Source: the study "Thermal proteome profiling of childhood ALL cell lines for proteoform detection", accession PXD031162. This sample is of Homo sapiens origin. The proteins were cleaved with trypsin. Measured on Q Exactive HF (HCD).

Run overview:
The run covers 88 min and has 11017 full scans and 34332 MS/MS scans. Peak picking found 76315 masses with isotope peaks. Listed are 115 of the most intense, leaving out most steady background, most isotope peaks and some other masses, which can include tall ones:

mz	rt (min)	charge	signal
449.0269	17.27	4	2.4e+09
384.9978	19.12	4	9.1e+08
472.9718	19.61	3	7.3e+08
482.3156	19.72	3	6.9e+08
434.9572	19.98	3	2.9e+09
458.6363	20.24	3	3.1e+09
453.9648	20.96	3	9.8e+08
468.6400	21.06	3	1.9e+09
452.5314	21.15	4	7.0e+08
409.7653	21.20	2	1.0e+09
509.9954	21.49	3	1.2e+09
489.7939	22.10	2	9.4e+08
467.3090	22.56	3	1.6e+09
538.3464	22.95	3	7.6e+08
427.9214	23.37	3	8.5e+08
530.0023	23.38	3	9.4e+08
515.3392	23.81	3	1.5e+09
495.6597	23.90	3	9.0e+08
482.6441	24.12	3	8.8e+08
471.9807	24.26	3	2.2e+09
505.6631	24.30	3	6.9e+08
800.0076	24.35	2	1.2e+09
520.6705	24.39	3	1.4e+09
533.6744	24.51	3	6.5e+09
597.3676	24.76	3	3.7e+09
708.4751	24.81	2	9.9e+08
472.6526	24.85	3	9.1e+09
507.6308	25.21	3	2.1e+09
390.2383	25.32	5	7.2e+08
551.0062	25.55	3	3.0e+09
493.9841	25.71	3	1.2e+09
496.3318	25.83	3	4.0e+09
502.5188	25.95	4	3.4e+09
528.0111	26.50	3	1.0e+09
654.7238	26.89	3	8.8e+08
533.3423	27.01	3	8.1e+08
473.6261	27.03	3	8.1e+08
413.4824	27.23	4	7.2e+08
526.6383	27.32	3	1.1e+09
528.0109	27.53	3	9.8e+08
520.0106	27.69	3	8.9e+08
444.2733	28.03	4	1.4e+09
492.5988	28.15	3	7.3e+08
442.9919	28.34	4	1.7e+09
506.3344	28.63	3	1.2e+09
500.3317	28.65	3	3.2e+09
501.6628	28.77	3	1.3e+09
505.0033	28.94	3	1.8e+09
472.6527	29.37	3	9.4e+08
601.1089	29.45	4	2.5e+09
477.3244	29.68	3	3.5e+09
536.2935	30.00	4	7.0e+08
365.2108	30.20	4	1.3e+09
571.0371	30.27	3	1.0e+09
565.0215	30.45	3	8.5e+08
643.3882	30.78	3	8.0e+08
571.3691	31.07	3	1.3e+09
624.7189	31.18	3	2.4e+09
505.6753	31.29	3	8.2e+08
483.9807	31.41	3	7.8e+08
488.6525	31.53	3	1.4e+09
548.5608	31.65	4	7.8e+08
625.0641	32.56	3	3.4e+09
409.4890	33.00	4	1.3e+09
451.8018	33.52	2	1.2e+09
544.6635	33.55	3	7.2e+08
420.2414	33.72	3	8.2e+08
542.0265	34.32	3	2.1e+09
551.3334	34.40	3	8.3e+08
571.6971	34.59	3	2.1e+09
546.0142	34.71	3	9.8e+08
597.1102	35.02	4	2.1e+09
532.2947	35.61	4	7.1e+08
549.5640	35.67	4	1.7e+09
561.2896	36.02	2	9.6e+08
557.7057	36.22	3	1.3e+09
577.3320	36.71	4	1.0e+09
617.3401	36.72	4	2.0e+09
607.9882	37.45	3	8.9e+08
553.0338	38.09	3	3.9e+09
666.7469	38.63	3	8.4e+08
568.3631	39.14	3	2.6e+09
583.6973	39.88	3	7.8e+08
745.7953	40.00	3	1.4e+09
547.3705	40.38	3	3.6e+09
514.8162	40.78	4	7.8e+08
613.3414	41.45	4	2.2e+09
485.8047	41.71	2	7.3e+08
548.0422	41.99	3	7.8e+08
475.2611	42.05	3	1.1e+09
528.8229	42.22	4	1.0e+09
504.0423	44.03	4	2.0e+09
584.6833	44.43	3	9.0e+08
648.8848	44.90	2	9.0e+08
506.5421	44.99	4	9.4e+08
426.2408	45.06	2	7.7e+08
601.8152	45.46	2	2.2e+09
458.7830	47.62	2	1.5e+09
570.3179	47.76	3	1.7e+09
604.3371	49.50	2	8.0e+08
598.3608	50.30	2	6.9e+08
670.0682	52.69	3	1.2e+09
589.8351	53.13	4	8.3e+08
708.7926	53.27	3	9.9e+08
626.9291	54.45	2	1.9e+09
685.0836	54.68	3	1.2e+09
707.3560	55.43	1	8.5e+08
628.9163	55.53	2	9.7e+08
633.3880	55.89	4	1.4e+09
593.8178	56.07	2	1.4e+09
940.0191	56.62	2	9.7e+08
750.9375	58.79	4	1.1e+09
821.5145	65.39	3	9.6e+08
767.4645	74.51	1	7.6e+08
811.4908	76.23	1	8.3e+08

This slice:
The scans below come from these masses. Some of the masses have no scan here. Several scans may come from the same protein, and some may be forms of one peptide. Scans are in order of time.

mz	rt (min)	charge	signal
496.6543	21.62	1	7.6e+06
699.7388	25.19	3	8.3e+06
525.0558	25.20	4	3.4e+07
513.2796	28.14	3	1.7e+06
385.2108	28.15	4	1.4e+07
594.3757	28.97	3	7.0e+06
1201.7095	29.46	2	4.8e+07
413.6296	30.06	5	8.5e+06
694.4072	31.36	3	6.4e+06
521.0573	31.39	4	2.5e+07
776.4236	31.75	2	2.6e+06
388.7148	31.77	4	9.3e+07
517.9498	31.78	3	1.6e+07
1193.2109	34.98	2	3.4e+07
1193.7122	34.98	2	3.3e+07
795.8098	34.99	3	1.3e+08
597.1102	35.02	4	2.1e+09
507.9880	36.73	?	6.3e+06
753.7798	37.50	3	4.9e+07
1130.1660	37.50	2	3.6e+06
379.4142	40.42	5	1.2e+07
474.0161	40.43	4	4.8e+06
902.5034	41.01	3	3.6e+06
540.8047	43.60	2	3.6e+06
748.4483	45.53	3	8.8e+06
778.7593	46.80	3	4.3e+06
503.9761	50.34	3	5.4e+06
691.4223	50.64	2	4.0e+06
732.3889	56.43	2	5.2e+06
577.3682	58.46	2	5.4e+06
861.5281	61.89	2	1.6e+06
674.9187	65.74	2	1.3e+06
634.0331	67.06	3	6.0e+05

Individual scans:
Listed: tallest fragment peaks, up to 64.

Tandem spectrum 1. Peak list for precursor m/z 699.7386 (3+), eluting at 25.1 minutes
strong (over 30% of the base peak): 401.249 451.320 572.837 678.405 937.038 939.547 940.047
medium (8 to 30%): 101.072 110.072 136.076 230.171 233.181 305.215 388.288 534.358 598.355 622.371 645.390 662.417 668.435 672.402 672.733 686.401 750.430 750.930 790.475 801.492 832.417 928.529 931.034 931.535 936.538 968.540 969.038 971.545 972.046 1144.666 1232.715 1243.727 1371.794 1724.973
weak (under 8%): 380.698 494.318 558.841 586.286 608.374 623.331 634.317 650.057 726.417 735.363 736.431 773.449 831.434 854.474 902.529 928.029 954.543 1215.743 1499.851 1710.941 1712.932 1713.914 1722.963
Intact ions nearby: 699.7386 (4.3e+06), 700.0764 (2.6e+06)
Peak annotations:
* 101.07 = Imm-Q
* 305.22 = intact tag
* 401.25 = b4²⁺
* 451.32 = y1
* 534.36 = y2-CH4SO
* 572.84 = b7²⁺
* 598.36 = y2
* 622.37 = b8²⁺
* 645.39 = int K(tmtpro)PD
* 662.42 = y3-CH4SO
* 678.41 = p-CH4SO³⁺
* 686.40 = b9²⁺
* 726.42 = y3
* 750.43 = b10²⁺
* 750.93 = b10²⁺ isotope
* 790.48 = y4-CH4SO
* 801.49 = b4
* 854.47 = y4
* 1144.67 = b7
* 1215.74 = a8
* 1232.72 = y8-CH4SO
* 1243.73 = b8
* 1371.79 = b9
* 1499.85 = b10
Candidate: RK(tmtpro)PDTIEVQQM(ox)K(tmtpro) (prob. 99%)

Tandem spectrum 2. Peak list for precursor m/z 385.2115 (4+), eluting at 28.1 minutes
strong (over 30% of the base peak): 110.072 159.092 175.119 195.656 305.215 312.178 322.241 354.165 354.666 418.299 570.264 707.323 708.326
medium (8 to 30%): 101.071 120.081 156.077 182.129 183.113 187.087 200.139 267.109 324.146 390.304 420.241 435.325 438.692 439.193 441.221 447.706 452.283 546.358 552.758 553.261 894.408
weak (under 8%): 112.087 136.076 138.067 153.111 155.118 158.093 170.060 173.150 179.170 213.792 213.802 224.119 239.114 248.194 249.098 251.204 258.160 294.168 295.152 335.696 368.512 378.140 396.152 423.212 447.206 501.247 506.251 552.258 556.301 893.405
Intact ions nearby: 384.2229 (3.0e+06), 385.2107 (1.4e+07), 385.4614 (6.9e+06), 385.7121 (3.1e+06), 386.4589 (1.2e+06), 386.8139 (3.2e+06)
Peak annotations:
* 101.07 = Imm-Q
* 110.07 = Imm-H
* 112.09 = Imm-R-NH3
* 158.09 = y1-NH3
* 159.09 = Imm-W
* 175.12 = y1
* 239.11 = int HE-CO
* 249.10 = int HE-H2O
* 267.11 = int HE
* 294.17 = y2-H2O
* 295.15 = y2-NH3
* 305.22 = intact tag
* 312.18 = y2
* 324.15 = int WH
* 354.17 = y5²⁺
* 378.14 = int HEE-H2O
* 390.30 = a1
* 396.15 = int HEE
* 418.30 = b1
* 423.21 = y3-H2O
* 438.69 = y6-NH3²⁺
* 441.22 = y3
* 447.21 = y6²⁺
* 546.36 = b2
* 552.26 = y4-H2O
* 570.26 = y4
* 707.32 = y5
* 893.41 = y6
Candidate: (tmtpro)-IQVWHEEHR (prob. 99%)

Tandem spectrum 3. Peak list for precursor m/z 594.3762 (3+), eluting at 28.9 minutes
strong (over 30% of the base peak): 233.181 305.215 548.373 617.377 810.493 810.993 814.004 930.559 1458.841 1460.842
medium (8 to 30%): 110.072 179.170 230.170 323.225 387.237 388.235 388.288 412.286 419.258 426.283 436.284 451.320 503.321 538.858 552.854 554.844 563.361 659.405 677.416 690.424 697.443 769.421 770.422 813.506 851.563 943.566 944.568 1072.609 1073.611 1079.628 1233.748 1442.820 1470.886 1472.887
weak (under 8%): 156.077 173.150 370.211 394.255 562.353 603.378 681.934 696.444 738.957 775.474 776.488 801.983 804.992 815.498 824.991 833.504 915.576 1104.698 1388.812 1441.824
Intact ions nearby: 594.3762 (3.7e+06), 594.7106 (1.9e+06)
Peak annotations:
* 305.22 = intact tag
* 419.26 = b1
* 426.28 = b2²⁺
* 451.32 = y1
* 503.32 = b4²⁺
* 548.37 = y2
* 552.85 = b5²⁺
* 617.38 = b6²⁺
* 659.41 = y3-H2O
* 677.42 = y3
* 681.93 = y7²⁺
* 776.49 = y4
* 815.50 = y5-H2O
* 833.50 = y5
* 851.56 = b2
* 930.56 = y6
* 1104.70 = b5
* 1233.75 = b6
Candidate: (tmtpro)-NK(tmtpro)PGVEPK(tmtpro) (prob. 99%)

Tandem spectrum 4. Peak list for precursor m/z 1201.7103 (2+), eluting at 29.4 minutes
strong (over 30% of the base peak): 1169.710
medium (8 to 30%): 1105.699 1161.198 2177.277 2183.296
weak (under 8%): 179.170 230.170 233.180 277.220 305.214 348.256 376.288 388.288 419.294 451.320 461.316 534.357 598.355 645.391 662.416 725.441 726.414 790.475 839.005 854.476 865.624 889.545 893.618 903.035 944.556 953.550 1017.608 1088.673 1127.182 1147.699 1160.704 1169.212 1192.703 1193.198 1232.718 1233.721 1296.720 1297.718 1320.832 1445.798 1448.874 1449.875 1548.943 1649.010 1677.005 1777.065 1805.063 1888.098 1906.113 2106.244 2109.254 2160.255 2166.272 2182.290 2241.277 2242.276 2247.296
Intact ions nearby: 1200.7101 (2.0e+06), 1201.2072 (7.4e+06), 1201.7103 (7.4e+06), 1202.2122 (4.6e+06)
Peak annotations:
* 305.21 = intact tag
* 451.32 = y1
* 461.32 = b1
* 534.36 = y2-CH4SO
* 598.36 = y2
* 662.42 = y3-CH4SO
* 726.41 = y3
* 790.48 = y4-CH4SO
* 854.48 = y4
* 865.62 = a2
* 889.55 = y5-CH4SO
* 893.62 = b2
* 953.55 = y5
* 1088.67 = b4-NH3
* 1105.70 = b4
* 1169.21 = p-CH4SO²⁺
* 1169.71 = p-CH4SO²⁺ isotope
* 1192.70 = p-NH3²⁺
* 1193.20 = p-NH3²⁺ isotope
* 1232.72 = y8-CH4SO
* 1233.72 = y8-CH4SO isotope
* 1296.72 = y8
* 1297.72 = y8 isotope
* 1448.87 = b7
* 1449.88 = b7 isotope
Candidate: (tmtpro)-RK(tmtpro)PDTIEVQQM(ox)K(tmtpro) via the M+1 peak (prob. 90%)

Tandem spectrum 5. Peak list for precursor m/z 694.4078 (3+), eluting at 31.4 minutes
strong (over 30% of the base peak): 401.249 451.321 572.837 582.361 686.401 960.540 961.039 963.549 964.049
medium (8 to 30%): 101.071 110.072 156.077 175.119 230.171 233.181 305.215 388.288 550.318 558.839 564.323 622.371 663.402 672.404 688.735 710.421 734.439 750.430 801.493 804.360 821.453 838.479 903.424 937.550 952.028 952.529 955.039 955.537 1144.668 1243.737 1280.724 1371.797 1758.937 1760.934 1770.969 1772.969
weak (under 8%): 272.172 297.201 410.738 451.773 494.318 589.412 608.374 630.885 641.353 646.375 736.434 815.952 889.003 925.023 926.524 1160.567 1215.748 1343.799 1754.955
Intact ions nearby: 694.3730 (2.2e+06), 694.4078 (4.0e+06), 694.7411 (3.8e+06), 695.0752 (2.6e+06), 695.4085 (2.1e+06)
Against scan 1, the neutral mass is about 15.99 Da lighter. Recurring here: that scan's b7, b7²⁺, b8, b8²⁺, b9, b9²⁺, b10²⁺ and y1. Shifted by that mass: that scan's y2 to 582.36, y3 to 710.42, y4 to 838.48.
Peak annotations:
* 101.07 = Imm-Q
* 305.22 = intact tag
* 401.25 = b4²⁺
* 451.32 = y1
* 451.77 = b5²⁺
* 564.32 = b7-NH3²⁺
* 572.84 = b7²⁺
* 582.36 = y2
* 589.41 = b2
* 622.37 = b8²⁺
* 686.40 = b9²⁺
* 688.74 = p-NH3³⁺
* 710.42 = y3
* 750.43 = b10²⁺
* 801.49 = b4
* 815.95 = b11²⁺
* 821.45 = y4-NH3
* 838.48 = y4
* 937.55 = y5
* 1144.67 = b7
* 1215.75 = a8
* 1243.74 = b8
* 1280.72 = y8
* 1343.80 = a9
* 1371.80 = b9
Candidate: RK(tmtpro)PDTIEVQQMK(tmtpro) (prob. 99%)

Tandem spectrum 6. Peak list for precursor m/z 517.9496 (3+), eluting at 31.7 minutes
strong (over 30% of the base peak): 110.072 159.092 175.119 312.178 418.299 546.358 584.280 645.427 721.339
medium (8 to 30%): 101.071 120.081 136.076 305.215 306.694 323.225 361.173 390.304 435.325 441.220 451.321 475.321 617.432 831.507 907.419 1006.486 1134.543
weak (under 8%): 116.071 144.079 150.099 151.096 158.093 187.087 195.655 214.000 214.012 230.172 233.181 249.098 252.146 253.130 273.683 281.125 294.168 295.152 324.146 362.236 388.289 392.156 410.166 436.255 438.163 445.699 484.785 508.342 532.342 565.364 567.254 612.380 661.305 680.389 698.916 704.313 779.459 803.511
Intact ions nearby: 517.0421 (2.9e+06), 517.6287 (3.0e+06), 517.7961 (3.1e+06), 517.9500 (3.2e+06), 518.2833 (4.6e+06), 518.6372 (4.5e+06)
Compared with scan 2, the neutral mass is about 14.01 Da heavier. Recurring here: scan 2's b1, b2, y1, y2 and y3. Shifted by that mass, divided by the ion's charge: scan 2's y4 to 584.28, y5 to 721.34, y5²⁺ to 361.17, y6 to 907.42.
Peak annotations:
* 101.07 = Imm-Q
* 110.07 = Imm-H
* 158.09 = y1-NH3
* 159.09 = Imm-W
* 175.12 = y1
* 253.13 = int HE(me)-CO
* 281.13 = int HE(me)
* 294.17 = y2-H2O
* 295.15 = y2-NH3
* 305.22 = intact tag
* 312.18 = y2
* 324.15 = int WH
* 361.17 = y5²⁺
* 390.30 = a1
* 392.16 = int HE(me)E-H2O
* 410.17 = int HE(me)E
* 418.30 = b1
* 441.22 = y3
* 445.70 = y6-NH3²⁺
* 484.79 = b5²⁺
* 546.36 = b2
* 567.25 = y4-NH3
* 584.28 = y4
* 617.43 = a3
* 645.43 = b3
* 704.31 = y5-NH3
* 721.34 = y5
* 803.51 = a4
* 831.51 = b4
* 907.42 = y6
* 1006.49 = y7
* 1134.54 = y8
Candidate: (tmtpro)-IQVWHE(me)EHR (prob. 85%); alternatively other (prob. 15%)

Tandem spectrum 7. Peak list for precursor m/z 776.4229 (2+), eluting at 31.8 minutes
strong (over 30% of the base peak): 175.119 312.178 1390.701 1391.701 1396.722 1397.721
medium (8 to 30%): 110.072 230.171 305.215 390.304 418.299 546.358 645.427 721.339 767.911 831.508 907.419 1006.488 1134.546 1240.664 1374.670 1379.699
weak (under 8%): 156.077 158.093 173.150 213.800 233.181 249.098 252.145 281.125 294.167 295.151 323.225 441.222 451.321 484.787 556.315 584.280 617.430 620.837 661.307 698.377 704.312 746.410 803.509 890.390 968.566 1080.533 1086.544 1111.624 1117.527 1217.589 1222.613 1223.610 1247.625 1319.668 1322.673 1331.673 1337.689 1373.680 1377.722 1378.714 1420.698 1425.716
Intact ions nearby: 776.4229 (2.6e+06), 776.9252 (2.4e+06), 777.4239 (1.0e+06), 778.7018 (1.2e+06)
Same neutral mass as scan 6, in a different charge state and at about the same time. The peaks in common include scan 6's y1, y2, y3, y4, y5, y6, y7 and y8.
Peak annotations:
* 110.07 = Imm-H
* 158.09 = y1-NH3
* 175.12 = y1
* 281.13 = int HE(me)
* 294.17 = y2-H2O
* 295.15 = y2-NH3
* 305.22 = intact tag
* 312.18 = y2
* 390.30 = a1
* 418.30 = b1
* 441.22 = y3
* 484.79 = b5²⁺
* 546.36 = b2
* 556.32 = b6²⁺
* 584.28 = y4
* 617.43 = a3
* 620.84 = b7²⁺
* 645.43 = b3
* 704.31 = y5-NH3
* 721.34 = y5
* 767.91 = p-NH3²⁺
* 803.51 = a4
* 831.51 = b4
* 890.39 = y6-NH3
* 907.42 = y6
* 968.57 = b5
* 1006.49 = y7
* 1111.62 = b6
* 1117.53 = y8-NH3
* 1134.55 = y8
* 1240.66 = b7
* 1377.72 = b8
* 1378.71 = b8 isotope
Candidate: (tmtpro)-IQVWHE(me)EHR (prob. 90%)

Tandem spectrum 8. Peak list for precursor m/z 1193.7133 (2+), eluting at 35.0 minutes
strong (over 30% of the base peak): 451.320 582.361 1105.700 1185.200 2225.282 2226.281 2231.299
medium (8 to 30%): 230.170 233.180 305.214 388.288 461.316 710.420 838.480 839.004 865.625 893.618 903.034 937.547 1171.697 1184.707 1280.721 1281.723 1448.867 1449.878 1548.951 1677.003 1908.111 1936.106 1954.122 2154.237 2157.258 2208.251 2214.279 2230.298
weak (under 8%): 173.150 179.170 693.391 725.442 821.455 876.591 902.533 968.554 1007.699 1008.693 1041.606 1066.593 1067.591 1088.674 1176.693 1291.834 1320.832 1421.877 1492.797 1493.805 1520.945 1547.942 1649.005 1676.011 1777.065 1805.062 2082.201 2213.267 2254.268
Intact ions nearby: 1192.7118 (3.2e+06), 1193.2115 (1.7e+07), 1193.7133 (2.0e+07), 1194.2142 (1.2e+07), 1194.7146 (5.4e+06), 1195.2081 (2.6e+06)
Peak annotations:
* 305.21 = intact tag
* 451.32 = y1
* 461.32 = b1
* 582.36 = y2
* 693.39 = y3-NH3
* 710.42 = y3
* 821.46 = y4-NH3
* 838.48 = y4
* 865.63 = a2
* 876.59 = b2-NH3
* 893.62 = b2
* 902.53 = b10²⁺
* 903.03 = b10²⁺ isotope
* 937.55 = y5
* 1066.59 = y6
* 1067.59 = y6 isotope
* 1088.67 = b4-NH3
* 1105.70 = b4
* 1184.71 = p-NH3²⁺
* 1185.20 = p-NH3²⁺ isotope
* 1280.72 = y8
* 1281.72 = y8 isotope
* 1448.87 = b7
* 1449.88 = b7 isotope
* 1492.80 = y10
* 1493.81 = y10 isotope
* 1547.94 = b8
* 1548.95 = b8 isotope
* 1676.01 = b9
* 1677.00 = b9 isotope
Candidate: (tmtpro)-RK(tmtpro)PDTIEVQQMK(tmtpro) via the M+1 peak (prob. 99%)

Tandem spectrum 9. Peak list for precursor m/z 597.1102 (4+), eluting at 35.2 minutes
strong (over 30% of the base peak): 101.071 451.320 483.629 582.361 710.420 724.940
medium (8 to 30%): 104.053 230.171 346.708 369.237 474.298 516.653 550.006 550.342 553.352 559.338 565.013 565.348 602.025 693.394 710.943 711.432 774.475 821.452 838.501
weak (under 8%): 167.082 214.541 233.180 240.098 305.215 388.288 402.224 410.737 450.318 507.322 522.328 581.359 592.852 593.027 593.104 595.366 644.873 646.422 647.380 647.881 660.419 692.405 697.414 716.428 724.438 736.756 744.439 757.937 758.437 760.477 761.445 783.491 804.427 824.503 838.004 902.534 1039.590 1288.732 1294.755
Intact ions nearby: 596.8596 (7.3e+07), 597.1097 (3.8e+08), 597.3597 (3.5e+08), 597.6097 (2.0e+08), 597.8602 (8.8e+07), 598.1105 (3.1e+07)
Compared with scan 5, this peptide measures about 304.21 Da heavier. Recurring here: scan 5's y1, y2 and y3. Moved by the same mass, divided by the ion's charge: scan 5's b4²⁺ to 553.35, b7²⁺ to 724.94, b8²⁺ to 774.48, b9²⁺ to 838.50, b10²⁺ to 902.53.
Peak annotations:
* 101.07 = Imm-Q
* 104.05 = Imm-M
* 305.22 = intact tag
* 369.24 = b4³⁺
* 451.32 = y1
* 483.63 = b7³⁺
* 516.65 = b8³⁺
* 553.35 = b4²⁺
* 559.34 = b9³⁺
* 582.36 = y2
* 592.85 = p-NH3⁴⁺
* 593.10 = p-NH3⁴⁺ isotope
* 595.37 = b5-NH3²⁺
* 602.03 = b10³⁺
* 660.42 = b6²⁺
* 692.41 = y3-H2O
* 693.39 = y3-NH3
* 710.42 = y3
* 716.43 = b7-NH3²⁺
* 724.94 = b7²⁺
* 774.48 = b8²⁺
* 821.45 = y4-NH3
* 838.50 = b9²⁺
* 902.53 = b10²⁺
Candidate: (tmtpro)-RK(tmtpro)PDTIEVQQMK(tmtpro) (prob. 99%)

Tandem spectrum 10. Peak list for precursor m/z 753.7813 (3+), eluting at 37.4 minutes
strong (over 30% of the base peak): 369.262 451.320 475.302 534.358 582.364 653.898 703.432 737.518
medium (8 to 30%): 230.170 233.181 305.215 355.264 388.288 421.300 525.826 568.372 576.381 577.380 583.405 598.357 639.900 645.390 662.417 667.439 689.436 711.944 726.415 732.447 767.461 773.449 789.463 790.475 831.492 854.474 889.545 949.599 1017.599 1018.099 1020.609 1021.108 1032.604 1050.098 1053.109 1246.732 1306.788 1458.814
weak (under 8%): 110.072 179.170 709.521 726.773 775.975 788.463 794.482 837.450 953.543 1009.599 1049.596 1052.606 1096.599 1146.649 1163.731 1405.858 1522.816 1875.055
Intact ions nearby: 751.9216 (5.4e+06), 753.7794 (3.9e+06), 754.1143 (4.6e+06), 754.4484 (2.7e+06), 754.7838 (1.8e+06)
Compared with scan 1, the neutral mass is about 162.13 Da heavier. Recurring here: scan 1's y1, y2, y3 and y4. Shifted by that mass, divided by the ion's charge: that scan's b7 to 1306.79 (b6 here), b7²⁺ to 653.90 (b6²⁺ here), b8 to 1405.86 (b7 here), b8²⁺ to 703.43 (b7²⁺ here), b9²⁺ to 767.46 (b8²⁺ here).
Peak annotations:
* 305.22 = intact tag
* 369.26 = b1²⁺
* 451.32 = y1
* 475.30 = b3²⁺
* 525.83 = b4²⁺
* 534.36 = y2-CH4SO
* 582.36 = b5²⁺
* 598.36 = y2
* 645.39 = b6-NH3²⁺
* 653.90 = b6²⁺
* 662.42 = y3-CH4SO
* 703.43 = b7²⁺
* 709.52 = a1
* 726.42 = y3
* 732.45 = p-CH4SO³⁺
* 737.52 = b1
* 767.46 = b8²⁺
* 790.48 = y4-CH4SO
* 831.49 = b9²⁺
* 837.45 = y4-NH3
* 854.47 = y4
* 889.55 = y5-CH4SO
* 949.60 = b3
* 953.54 = y5
* 1032.60 = y6-CH4SO
* 1096.60 = y6
* 1163.73 = b5
* 1246.73 = y8-CH4SO
* 1306.79 = b6
* 1405.86 = b7
* 1458.81 = y10-CH4SO
* 1522.82 = y10
Candidate: (tmtpro)-K(tmtpro)PDTIE(me)VQQM(ox)K(tmtpro) (prob. 90%)

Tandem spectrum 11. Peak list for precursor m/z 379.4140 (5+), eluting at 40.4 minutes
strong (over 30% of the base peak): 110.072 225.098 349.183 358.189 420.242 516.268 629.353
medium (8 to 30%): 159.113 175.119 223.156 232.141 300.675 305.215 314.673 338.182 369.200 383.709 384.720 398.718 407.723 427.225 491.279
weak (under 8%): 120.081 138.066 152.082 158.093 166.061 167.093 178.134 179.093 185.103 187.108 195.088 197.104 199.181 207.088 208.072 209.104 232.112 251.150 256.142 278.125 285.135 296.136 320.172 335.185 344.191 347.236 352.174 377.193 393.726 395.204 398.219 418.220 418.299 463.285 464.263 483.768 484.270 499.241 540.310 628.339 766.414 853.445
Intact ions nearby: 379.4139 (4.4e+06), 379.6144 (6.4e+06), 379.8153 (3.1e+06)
Peak annotations:
* 110.07 = Imm-H
* 120.08 = Imm-F
* 158.09 = y1-NH3
* 159.11 = int SV-CO
* 167.09 = int HG-CO
* 175.12 = y1
* 185.10 = y3²⁺
* 187.11 = int SV
* 195.09 = int HG
* 197.10 = int HS-CO
* 207.09 = int HS-H2O
* 209.10 = int AH
* 223.16 = int HI-CO
* 225.10 = int HS
* 232.14 = y2
* 251.15 = int HI
* 256.14 = y6³⁺
* 278.13 = int AHS-H2O
* 285.14 = int FH
* 296.14 = int AHS
* 305.22 = intact tag
* 314.67 = b3²⁺
* 320.17 = int LSH-H2O
* 338.18 = int LSH
* 349.18 = b4-H2O²⁺
* 352.17 = y3-NH3
* 358.19 = b4²⁺
* 369.20 = y3
* 383.71 = y6²⁺
* 395.20 = int AHSV
* 398.22 = int HIF
* 398.72 = b5-H2O²⁺
* 407.72 = b5²⁺
* 418.22 = y7-H2O²⁺
* 420.24 = b1
* 427.23 = y7²⁺
* 463.29 = a2
* 464.26 = b6²⁺
* 483.77 = y8²⁺
* 484.27 = y8²⁺ isotope
* 491.28 = b2
* 499.24 = y4-NH3
* 516.27 = y4
* 540.31 = y9²⁺
* 628.34 = b3
* 629.35 = y5
* 766.41 = y6
* 853.45 = y7
Candidate: (tmtpro)-DAHSVLLSHIFHGR (prob. 99%)

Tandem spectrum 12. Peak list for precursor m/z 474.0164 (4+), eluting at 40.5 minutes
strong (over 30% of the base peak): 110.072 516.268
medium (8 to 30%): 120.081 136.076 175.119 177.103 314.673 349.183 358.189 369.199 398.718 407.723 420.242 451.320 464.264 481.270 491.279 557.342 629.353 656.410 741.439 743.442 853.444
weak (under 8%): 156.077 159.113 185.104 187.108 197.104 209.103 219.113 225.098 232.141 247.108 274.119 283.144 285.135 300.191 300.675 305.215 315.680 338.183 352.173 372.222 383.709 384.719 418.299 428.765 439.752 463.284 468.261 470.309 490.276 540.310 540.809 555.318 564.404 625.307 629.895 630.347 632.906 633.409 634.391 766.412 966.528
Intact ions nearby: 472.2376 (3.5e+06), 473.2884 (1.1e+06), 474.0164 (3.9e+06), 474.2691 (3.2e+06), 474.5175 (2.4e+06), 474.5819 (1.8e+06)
The same neutral mass as scan 11, in a different charge state and at about the same time. Shared peaks include scan 11's y3, y3²⁺, y4, y5, y6, y6²⁺, y7 and y9²⁺.
Peak annotations:
* 110.07 = Imm-H
* 120.08 = Imm-F
* 159.11 = int SV-CO
* 175.12 = y1
* 185.10 = y3²⁺
* 187.11 = int SV
* 197.10 = int HS-CO
* 209.10 = int AH
* 225.10 = int HS
* 232.14 = y2
* 285.14 = int FH
* 300.19 = int SVL
* 305.22 = intact tag
* 314.67 = b3²⁺
* 338.18 = int LSH
* 349.18 = b4-H2O²⁺
* 352.17 = y3-NH3
* 358.19 = b4²⁺
* 369.20 = y3
* 383.71 = y6²⁺
* 398.72 = b5-H2O²⁺
* 407.72 = b5²⁺
* 420.24 = b1
* 463.28 = a2
* 464.26 = b6²⁺
* 468.26 = y12³⁺
* 491.28 = b2
* 516.27 = y4
* 540.31 = y9²⁺
* 540.81 = y9²⁺ isotope
* 555.32 = b8-H2O²⁺
* 629.35 = y5
* 766.41 = y6
* 853.44 = y7
* 966.53 = y8
Candidate: (tmtpro)-DAHSVLLSHIFHGR (prob. 99%)

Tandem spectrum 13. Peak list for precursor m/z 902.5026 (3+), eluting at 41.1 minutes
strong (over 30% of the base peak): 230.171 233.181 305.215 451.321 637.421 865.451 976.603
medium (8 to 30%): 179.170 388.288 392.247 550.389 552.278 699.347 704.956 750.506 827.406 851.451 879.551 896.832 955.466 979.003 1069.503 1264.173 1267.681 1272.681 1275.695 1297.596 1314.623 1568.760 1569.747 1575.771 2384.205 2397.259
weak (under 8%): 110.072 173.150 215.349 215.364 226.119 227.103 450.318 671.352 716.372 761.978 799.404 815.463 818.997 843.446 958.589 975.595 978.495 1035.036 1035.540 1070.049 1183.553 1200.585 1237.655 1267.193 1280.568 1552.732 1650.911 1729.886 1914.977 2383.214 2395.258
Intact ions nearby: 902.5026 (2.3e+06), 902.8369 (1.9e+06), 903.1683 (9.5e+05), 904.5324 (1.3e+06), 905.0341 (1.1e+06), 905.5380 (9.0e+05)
Peak annotations:
* 227.10 = int PE
* 305.22 = intact tag
* 392.25 = b1
* 451.32 = y1
* 550.39 = y2
* 552.28 = b2
* 637.42 = y3
* 671.35 = a3
* 699.35 = b3
* 704.96 = y7²⁺
* 750.51 = y4
* 761.98 = y8²⁺
* 819.00 = y9²⁺
* 827.41 = b4
* 865.45 = b9²⁺
* 879.55 = y5
* 896.83 = p-NH3³⁺
* 955.47 = b5
* 958.59 = y6-H2O
* 976.60 = y6
* 978.50 = b11²⁺
* 979.00 = b11²⁺ isotope
* 1035.04 = b12²⁺
* 1035.54 = b12²⁺ isotope
* 1069.50 = b6
* 1070.05 = b13-NH3²⁺
* 1183.55 = b7
* 1280.57 = b8-NH3
* 1297.60 = b8
* 1729.89 = b9
Candidate: (tmtpro)-SC(cam)FQQNNNK(tmtpro)PEISVK(tmtpro) (prob. 99%)

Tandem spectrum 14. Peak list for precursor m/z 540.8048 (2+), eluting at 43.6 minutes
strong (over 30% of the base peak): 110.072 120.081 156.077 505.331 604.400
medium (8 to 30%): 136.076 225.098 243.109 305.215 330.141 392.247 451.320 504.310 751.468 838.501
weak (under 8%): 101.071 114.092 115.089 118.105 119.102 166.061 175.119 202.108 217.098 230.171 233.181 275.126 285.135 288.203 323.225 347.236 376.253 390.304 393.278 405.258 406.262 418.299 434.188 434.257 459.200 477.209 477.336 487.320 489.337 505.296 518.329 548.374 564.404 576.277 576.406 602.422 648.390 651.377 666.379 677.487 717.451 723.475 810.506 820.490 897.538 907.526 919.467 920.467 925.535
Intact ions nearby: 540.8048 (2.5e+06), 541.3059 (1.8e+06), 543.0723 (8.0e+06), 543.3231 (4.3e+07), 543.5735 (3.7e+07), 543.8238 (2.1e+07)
Peak annotations:
* 110.07 = Imm-H
* 120.08 = Imm-F
* 156.08 = y1
* 225.10 = y2-H2O
* 243.11 = y2
* 305.22 = intact tag
* 330.14 = y3
* 392.25 = b1
* 459.20 = y4-H2O
* 477.21 = y4
* 477.34 = a2
* 487.32 = b2-H2O
* 505.33 = b2
* 576.28 = y5
* 576.41 = a3
* 604.40 = b3
* 723.48 = a4
* 751.47 = b4
* 810.51 = a5
* 820.49 = b5-H2O
* 838.50 = b5
* 897.54 = a6
* 907.53 = b6-H2O
* 925.54 = b6
Candidate: (tmtpro)-SLVFSSH (prob. 99%)

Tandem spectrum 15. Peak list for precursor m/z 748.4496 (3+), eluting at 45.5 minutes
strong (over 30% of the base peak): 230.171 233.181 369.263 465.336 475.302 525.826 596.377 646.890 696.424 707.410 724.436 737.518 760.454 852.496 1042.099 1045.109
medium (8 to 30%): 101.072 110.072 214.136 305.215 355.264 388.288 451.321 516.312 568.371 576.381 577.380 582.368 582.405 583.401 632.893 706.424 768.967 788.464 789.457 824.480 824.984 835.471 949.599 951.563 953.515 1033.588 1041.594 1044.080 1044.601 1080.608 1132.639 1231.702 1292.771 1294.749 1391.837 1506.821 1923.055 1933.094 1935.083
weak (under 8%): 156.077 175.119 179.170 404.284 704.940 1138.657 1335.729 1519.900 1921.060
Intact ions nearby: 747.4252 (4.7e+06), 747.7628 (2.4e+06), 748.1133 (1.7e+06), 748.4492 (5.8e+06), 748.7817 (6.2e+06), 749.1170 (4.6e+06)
Peak annotations: no ion series assigned
Candidate: no reliable match

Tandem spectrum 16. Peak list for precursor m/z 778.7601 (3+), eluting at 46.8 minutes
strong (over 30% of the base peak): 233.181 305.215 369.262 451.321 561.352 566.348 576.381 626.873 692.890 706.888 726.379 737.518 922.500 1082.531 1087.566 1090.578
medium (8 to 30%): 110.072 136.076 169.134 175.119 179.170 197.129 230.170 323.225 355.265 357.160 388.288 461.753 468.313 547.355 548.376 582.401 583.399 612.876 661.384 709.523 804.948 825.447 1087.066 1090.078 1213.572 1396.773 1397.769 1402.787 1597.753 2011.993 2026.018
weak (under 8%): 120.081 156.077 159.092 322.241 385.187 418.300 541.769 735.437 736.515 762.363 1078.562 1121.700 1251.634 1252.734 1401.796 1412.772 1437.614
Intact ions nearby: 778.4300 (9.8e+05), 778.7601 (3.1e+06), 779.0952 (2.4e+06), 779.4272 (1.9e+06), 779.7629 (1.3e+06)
Peak annotations:
* 159.09 = Imm-W
* 169.13 = int PV-CO
* 197.13 = int PV
* 305.22 = intact tag
* 357.16 = int C(cam)PV
* 369.26 = b1²⁺
* 385.19 = int PTW
* 451.32 = y1
* 461.75 = y5²⁺
* 468.31 = b3²⁺
* 541.77 = y6²⁺
* 561.35 = b4²⁺
* 566.35 = y2
* 626.87 = b5²⁺
* 706.89 = b6²⁺
* 709.52 = a1
* 726.38 = y3
* 737.52 = b1
* 804.95 = b8²⁺
* 825.45 = y4
* 922.50 = y5
* 1082.53 = y6
* 1121.70 = b4
* 1213.57 = y7
* 1252.73 = b5
* 1412.77 = b6
* 1597.75 = y10
Candidate: (tmtpro)-K(tmtpro)PTWMC(cam)PVC(cam)DK(tmtpro) (prob. 99%)

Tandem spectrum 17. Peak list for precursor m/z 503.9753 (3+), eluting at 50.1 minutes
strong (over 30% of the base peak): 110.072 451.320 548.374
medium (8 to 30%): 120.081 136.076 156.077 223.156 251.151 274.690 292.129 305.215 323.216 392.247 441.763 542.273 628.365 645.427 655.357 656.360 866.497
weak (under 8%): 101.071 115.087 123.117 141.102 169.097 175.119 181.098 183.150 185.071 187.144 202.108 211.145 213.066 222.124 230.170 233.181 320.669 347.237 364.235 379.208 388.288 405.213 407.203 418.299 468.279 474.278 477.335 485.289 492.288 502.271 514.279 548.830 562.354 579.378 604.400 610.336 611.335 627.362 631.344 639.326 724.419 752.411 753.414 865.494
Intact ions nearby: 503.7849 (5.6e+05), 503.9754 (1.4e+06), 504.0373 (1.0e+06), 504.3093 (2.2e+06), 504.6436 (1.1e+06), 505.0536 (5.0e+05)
Peak annotations:
* 101.07 = Imm-Q
* 110.07 = Imm-H
* 136.08 = Imm-Y
* 183.15 = int IP-CO
* 211.15 = int IP
* 223.16 = int IH-CO
* 251.15 = int IH
* 274.69 = y2²⁺
* 292.13 = b2
* 305.22 = intact tag
* 323.22 = y3²⁺
* 364.24 = int IHI
* 379.21 = int QIH
* 405.21 = b3
* 451.32 = y1
* 514.28 = a4
* 542.27 = b4
* 548.37 = y2
* 627.36 = a5
* 645.43 = y3
* 655.36 = b5
* 724.42 = a6
* 752.41 = b6
* 865.49 = b7
Candidate: YQIHIPLPPK(tmtpro) (prob. 99%)

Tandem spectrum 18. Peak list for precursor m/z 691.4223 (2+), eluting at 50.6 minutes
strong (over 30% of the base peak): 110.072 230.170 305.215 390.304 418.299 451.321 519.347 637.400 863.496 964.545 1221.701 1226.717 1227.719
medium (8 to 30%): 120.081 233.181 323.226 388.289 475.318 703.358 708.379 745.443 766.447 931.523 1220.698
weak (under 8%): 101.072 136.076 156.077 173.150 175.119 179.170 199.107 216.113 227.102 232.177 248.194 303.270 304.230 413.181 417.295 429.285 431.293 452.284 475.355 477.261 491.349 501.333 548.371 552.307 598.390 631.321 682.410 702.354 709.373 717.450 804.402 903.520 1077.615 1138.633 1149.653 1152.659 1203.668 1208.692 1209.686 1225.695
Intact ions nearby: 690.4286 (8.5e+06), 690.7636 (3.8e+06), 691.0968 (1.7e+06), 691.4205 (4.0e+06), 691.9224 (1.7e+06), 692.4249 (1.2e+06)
Peak annotations: no ion series assigned
Candidate: no peptide assigned

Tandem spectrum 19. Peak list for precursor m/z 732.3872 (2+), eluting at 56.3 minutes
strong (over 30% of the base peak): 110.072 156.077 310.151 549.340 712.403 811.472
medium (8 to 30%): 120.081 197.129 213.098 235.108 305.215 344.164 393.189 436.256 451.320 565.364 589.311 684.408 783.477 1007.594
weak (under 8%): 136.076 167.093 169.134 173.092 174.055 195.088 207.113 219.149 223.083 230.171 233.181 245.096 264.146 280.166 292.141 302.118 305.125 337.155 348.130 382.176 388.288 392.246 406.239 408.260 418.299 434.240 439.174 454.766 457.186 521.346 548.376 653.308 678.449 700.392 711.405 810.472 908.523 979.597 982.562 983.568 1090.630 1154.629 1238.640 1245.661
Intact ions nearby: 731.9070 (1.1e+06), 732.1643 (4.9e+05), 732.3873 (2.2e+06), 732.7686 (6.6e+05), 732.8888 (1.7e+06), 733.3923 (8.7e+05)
Peak annotations:
* 110.07 = Imm-H
* 136.08 = Imm-Y
* 156.08 = y1
* 169.13 = int VP-CO
* 195.09 = y2-H2O
* 197.13 = int VP
* 213.10 = y2
* 245.10 = int M(ox)P
* 292.14 = y3-H2O
* 302.12 = int M(ox)PG
* 305.22 = intact tag
* 310.15 = y3
* 344.16 = int PVM(ox)
* 393.19 = y4-CH4SO
* 408.26 = a1
* 436.26 = b1
* 439.17 = y4-H2O
* 457.19 = y4
* 521.35 = a2
* 549.34 = b2
* 589.31 = y6-CH4SO
* 653.31 = y6
* 684.41 = a3
* 700.39 = p-CH4SO²⁺
* 712.40 = b3
* 783.48 = a4
* 811.47 = b4
* 908.52 = b5
* 979.60 = a6
* 1007.59 = b6
* 1090.63 = b7-CH4SO
* 1154.63 = b7
Candidate: (tmtpro)-MLYVPVM(ox)PGH (prob. 99%)

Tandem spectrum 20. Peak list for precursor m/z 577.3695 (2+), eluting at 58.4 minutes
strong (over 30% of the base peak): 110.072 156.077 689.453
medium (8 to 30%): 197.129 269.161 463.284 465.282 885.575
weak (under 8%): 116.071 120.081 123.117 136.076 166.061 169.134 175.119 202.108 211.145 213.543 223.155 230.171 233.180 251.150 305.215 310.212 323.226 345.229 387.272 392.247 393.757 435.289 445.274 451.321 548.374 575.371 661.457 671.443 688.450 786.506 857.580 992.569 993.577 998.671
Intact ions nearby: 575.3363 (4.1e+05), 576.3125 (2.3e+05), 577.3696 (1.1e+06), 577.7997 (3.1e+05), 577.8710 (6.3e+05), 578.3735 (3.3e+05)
Peak annotations:
* 110.07 = Imm-H
* 156.08 = y1
* 169.13 = int PV-CO
* 197.13 = int PV
* 211.15 = int LP
* 251.15 = y2-H2O
* 269.16 = y2
* 305.22 = intact tag
* 310.21 = int LPV
* 392.25 = b1
* 435.29 = a2
* 445.27 = b2-H2O
* 463.28 = b2
* 465.28 = y4
* 548.37 = a3
* 661.46 = a4
* 671.44 = b4-H2O
* 689.45 = b4
* 786.51 = b5
* 857.58 = a6
* 885.58 = b6
Candidate: (tmtpro)-SALLPVLH (prob. 90%); alternatively (tmtpro)-SALIPVIH (prob. 5%)
I/L variants: identical fragment masses.

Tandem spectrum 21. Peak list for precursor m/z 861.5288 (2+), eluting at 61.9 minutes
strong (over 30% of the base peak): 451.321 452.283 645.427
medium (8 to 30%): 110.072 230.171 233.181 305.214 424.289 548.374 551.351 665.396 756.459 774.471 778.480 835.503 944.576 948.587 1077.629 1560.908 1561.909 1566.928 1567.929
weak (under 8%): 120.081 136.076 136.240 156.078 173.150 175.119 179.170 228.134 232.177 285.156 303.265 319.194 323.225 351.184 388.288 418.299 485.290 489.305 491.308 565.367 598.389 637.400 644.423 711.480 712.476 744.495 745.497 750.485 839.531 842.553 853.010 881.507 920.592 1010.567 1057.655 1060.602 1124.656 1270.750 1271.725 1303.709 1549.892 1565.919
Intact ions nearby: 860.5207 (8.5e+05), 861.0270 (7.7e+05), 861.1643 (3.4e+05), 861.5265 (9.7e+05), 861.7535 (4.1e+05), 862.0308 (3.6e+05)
Peak annotations:
* 120.08 = Imm-F
* 228.13 = int NL
* 285.16 = int NLG
* 305.21 = intact tag
* 424.29 = a1
* 451.32 = y1
* 452.28 = b1
* 548.37 = y2
* 551.35 = b2
* 637.40 = a3
* 645.43 = y3
* 665.40 = b3
* 750.49 = a4
* 756.46 = y4-H2O
* 774.47 = y4
* 778.48 = b4
* 835.50 = b5
* 853.01 = p-NH3²⁺
* 920.59 = a6
* 944.58 = y6
* 948.59 = b6
* 1057.66 = y7
* 1060.60 = b7-NH3
* 1077.63 = b7
* 1271.73 = b9
Candidate: (tmtpro)-FVNLGIEPPK(tmtpro) (prob. 99%)

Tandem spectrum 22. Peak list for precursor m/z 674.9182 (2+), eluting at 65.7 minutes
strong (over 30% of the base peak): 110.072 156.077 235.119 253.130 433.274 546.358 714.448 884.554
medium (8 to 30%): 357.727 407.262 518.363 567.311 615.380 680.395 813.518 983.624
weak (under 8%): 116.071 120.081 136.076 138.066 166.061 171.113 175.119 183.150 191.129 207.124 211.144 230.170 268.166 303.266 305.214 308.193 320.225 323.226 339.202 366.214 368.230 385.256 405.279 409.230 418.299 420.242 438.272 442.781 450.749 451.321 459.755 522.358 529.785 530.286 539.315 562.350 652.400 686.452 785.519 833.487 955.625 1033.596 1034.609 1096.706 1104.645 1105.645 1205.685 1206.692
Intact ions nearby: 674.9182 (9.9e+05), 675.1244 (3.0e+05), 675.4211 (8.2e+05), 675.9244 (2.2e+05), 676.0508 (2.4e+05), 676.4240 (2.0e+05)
Peak annotations: no ion series assigned
Candidate: unknown

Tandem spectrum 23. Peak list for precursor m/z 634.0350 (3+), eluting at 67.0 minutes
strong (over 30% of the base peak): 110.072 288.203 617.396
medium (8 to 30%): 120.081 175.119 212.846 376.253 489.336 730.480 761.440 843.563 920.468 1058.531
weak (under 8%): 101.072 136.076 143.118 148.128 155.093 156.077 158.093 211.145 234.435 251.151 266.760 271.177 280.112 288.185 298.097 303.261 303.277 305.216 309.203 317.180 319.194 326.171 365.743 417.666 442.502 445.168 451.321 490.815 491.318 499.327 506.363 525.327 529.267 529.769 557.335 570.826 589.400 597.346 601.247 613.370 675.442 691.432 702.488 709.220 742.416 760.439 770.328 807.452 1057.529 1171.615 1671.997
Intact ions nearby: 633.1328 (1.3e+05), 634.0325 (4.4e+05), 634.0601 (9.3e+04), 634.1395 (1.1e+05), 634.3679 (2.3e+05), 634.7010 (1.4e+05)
Peak annotations:
* 101.07 = Imm-Q
* 110.07 = Imm-H
* 120.08 = Imm-F
* 158.09 = y1-NH3
* 175.12 = y1
* 211.15 = int PL
* 251.15 = int LH
* 271.18 = y2-NH3
* 288.20 = y2
* 298.10 = int HC(cam)
* 305.22 = intact tag
* 326.17 = int PLD
* 376.25 = b1
* 445.17 = int HC(cam)F
* 489.34 = b2
* 490.82 = b6²⁺
* 491.32 = b6²⁺ isotope
* 529.27 = y8²⁺
* 529.77 = y8²⁺ isotope
* 570.83 = b7²⁺
* 589.40 = a3
* 613.37 = y5
* 617.40 = b3
* 702.49 = a4
* 730.48 = b4
* 760.44 = y6
* 843.56 = b5
* 920.47 = y7
* 1057.53 = y8
Candidate: (tmtpro)-ALQLLHC(cam)FPLDIR (prob. 99%)

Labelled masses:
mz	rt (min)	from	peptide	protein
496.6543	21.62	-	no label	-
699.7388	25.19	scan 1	RK(tmtpro)PDTIEVQQM(ox)K(tmtpro)	MSN (or a close relative)
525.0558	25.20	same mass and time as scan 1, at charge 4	RK(tmtpro)PDTIEVQQM(ox)K(tmtpro)	MSN (or a close relative)
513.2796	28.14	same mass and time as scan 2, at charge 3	(tmtpro)-IQVWHEEHR	MSN
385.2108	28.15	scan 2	(tmtpro)-IQVWHEEHR	MSN
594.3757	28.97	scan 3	(tmtpro)-NK(tmtpro)PGVEPK(tmtpro)	PIAS4
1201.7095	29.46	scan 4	(tmtpro)-RK(tmtpro)PDTIEVQQM(ox)K(tmtpro) via the M+1 peak	MSN (or a close relative)
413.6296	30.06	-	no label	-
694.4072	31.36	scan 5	RK(tmtpro)PDTIEVQQMK(tmtpro)	MSN (or a close relative)
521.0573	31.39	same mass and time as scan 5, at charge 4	RK(tmtpro)PDTIEVQQMK(tmtpro)	MSN (or a close relative)
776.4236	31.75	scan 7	(tmtpro)-IQVWHE(me)EHR	MSN
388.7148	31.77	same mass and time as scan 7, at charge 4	(tmtpro)-IQVWHE(me)EHR	MSN
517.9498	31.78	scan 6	(tmtpro)-IQVWHE(me)EHR	MSN
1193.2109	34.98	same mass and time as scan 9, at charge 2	(tmtpro)-RK(tmtpro)PDTIEVQQMK(tmtpro)	MSN (or a close relative)
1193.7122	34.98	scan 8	(tmtpro)-RK(tmtpro)PDTIEVQQMK(tmtpro) via the M+1 peak	MSN (or a close relative)
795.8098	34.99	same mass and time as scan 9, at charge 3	(tmtpro)-RK(tmtpro)PDTIEVQQMK(tmtpro)	MSN (or a close relative)
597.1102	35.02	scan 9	(tmtpro)-RK(tmtpro)PDTIEVQQMK(tmtpro)	MSN (or a close relative)
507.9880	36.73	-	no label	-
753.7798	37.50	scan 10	(tmtpro)-K(tmtpro)PDTIE(me)VQQM(ox)K(tmtpro)	MSN (or a close relative)
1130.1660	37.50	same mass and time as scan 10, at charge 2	(tmtpro)-K(tmtpro)PDTIE(me)VQQM(ox)K(tmtpro)	MSN (or a close relative)
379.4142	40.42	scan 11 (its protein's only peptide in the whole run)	(tmtpro)-DAHSVLLSHIFHGR	H6PD (rests on one peptide)
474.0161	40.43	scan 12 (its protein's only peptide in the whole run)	(tmtpro)-DAHSVLLSHIFHGR	H6PD (rests on one peptide)
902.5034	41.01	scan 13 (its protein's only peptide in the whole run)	(tmtpro)-SC(cam)FQQNNNK(tmtpro)PEISVK(tmtpro)	UTRN (rests on one peptide)
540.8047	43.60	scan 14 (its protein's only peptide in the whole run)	(tmtpro)-SLVFSSH	INO80 (rests on one peptide)
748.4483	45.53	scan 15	no label	-
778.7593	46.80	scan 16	(tmtpro)-K(tmtpro)PTWMC(cam)PVC(cam)DK(tmtpro)	PIAS4
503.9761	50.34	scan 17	YQIHIPLPPK(tmtpro)	PSMC2
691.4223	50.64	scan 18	no label	-
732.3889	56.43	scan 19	(tmtpro)-MLYVPVM(ox)PGH	UBA6
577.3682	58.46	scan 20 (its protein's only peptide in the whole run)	(tmtpro)-SALLPVLH	PDS5B (or a close relative) (rests on one peptide)
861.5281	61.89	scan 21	(tmtpro)-FVNLGIEPPK(tmtpro)	PSMC2
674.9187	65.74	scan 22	no label	-
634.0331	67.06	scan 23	(tmtpro)-ALQLLHC(cam)FPLDIR	UBA6

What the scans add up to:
- Scans 1, 2, 4, 5, 6, 7, 8, 9 and 10: 3 peptides of Moesin (MSN, P26038). These scans cover residues 172-180 and 295-306 of its 577 residues. 2 of the peptides could also come from a close relative.
- Scans 3 and 16: 2 peptides of E3 SUMO-protein ligase PIAS4 (PIAS4, Q8N2W9). These scans cover residues 230-237 and 360-370 of its 510 residues.
- Scans 17 and 21: 2 peptides of 26S proteasome regulatory subunit 7 (PSMC2, P35998). These scans cover residues 147-156 and 201-210 of its 433 residues.
- Scans 19 and 23: 2 peptides of Ubiquitin-like modifier-activating enzyme 6 (UBA6, A0AVT1). These scans cover residues 715-727 and 992-1001 of its 1052 residues.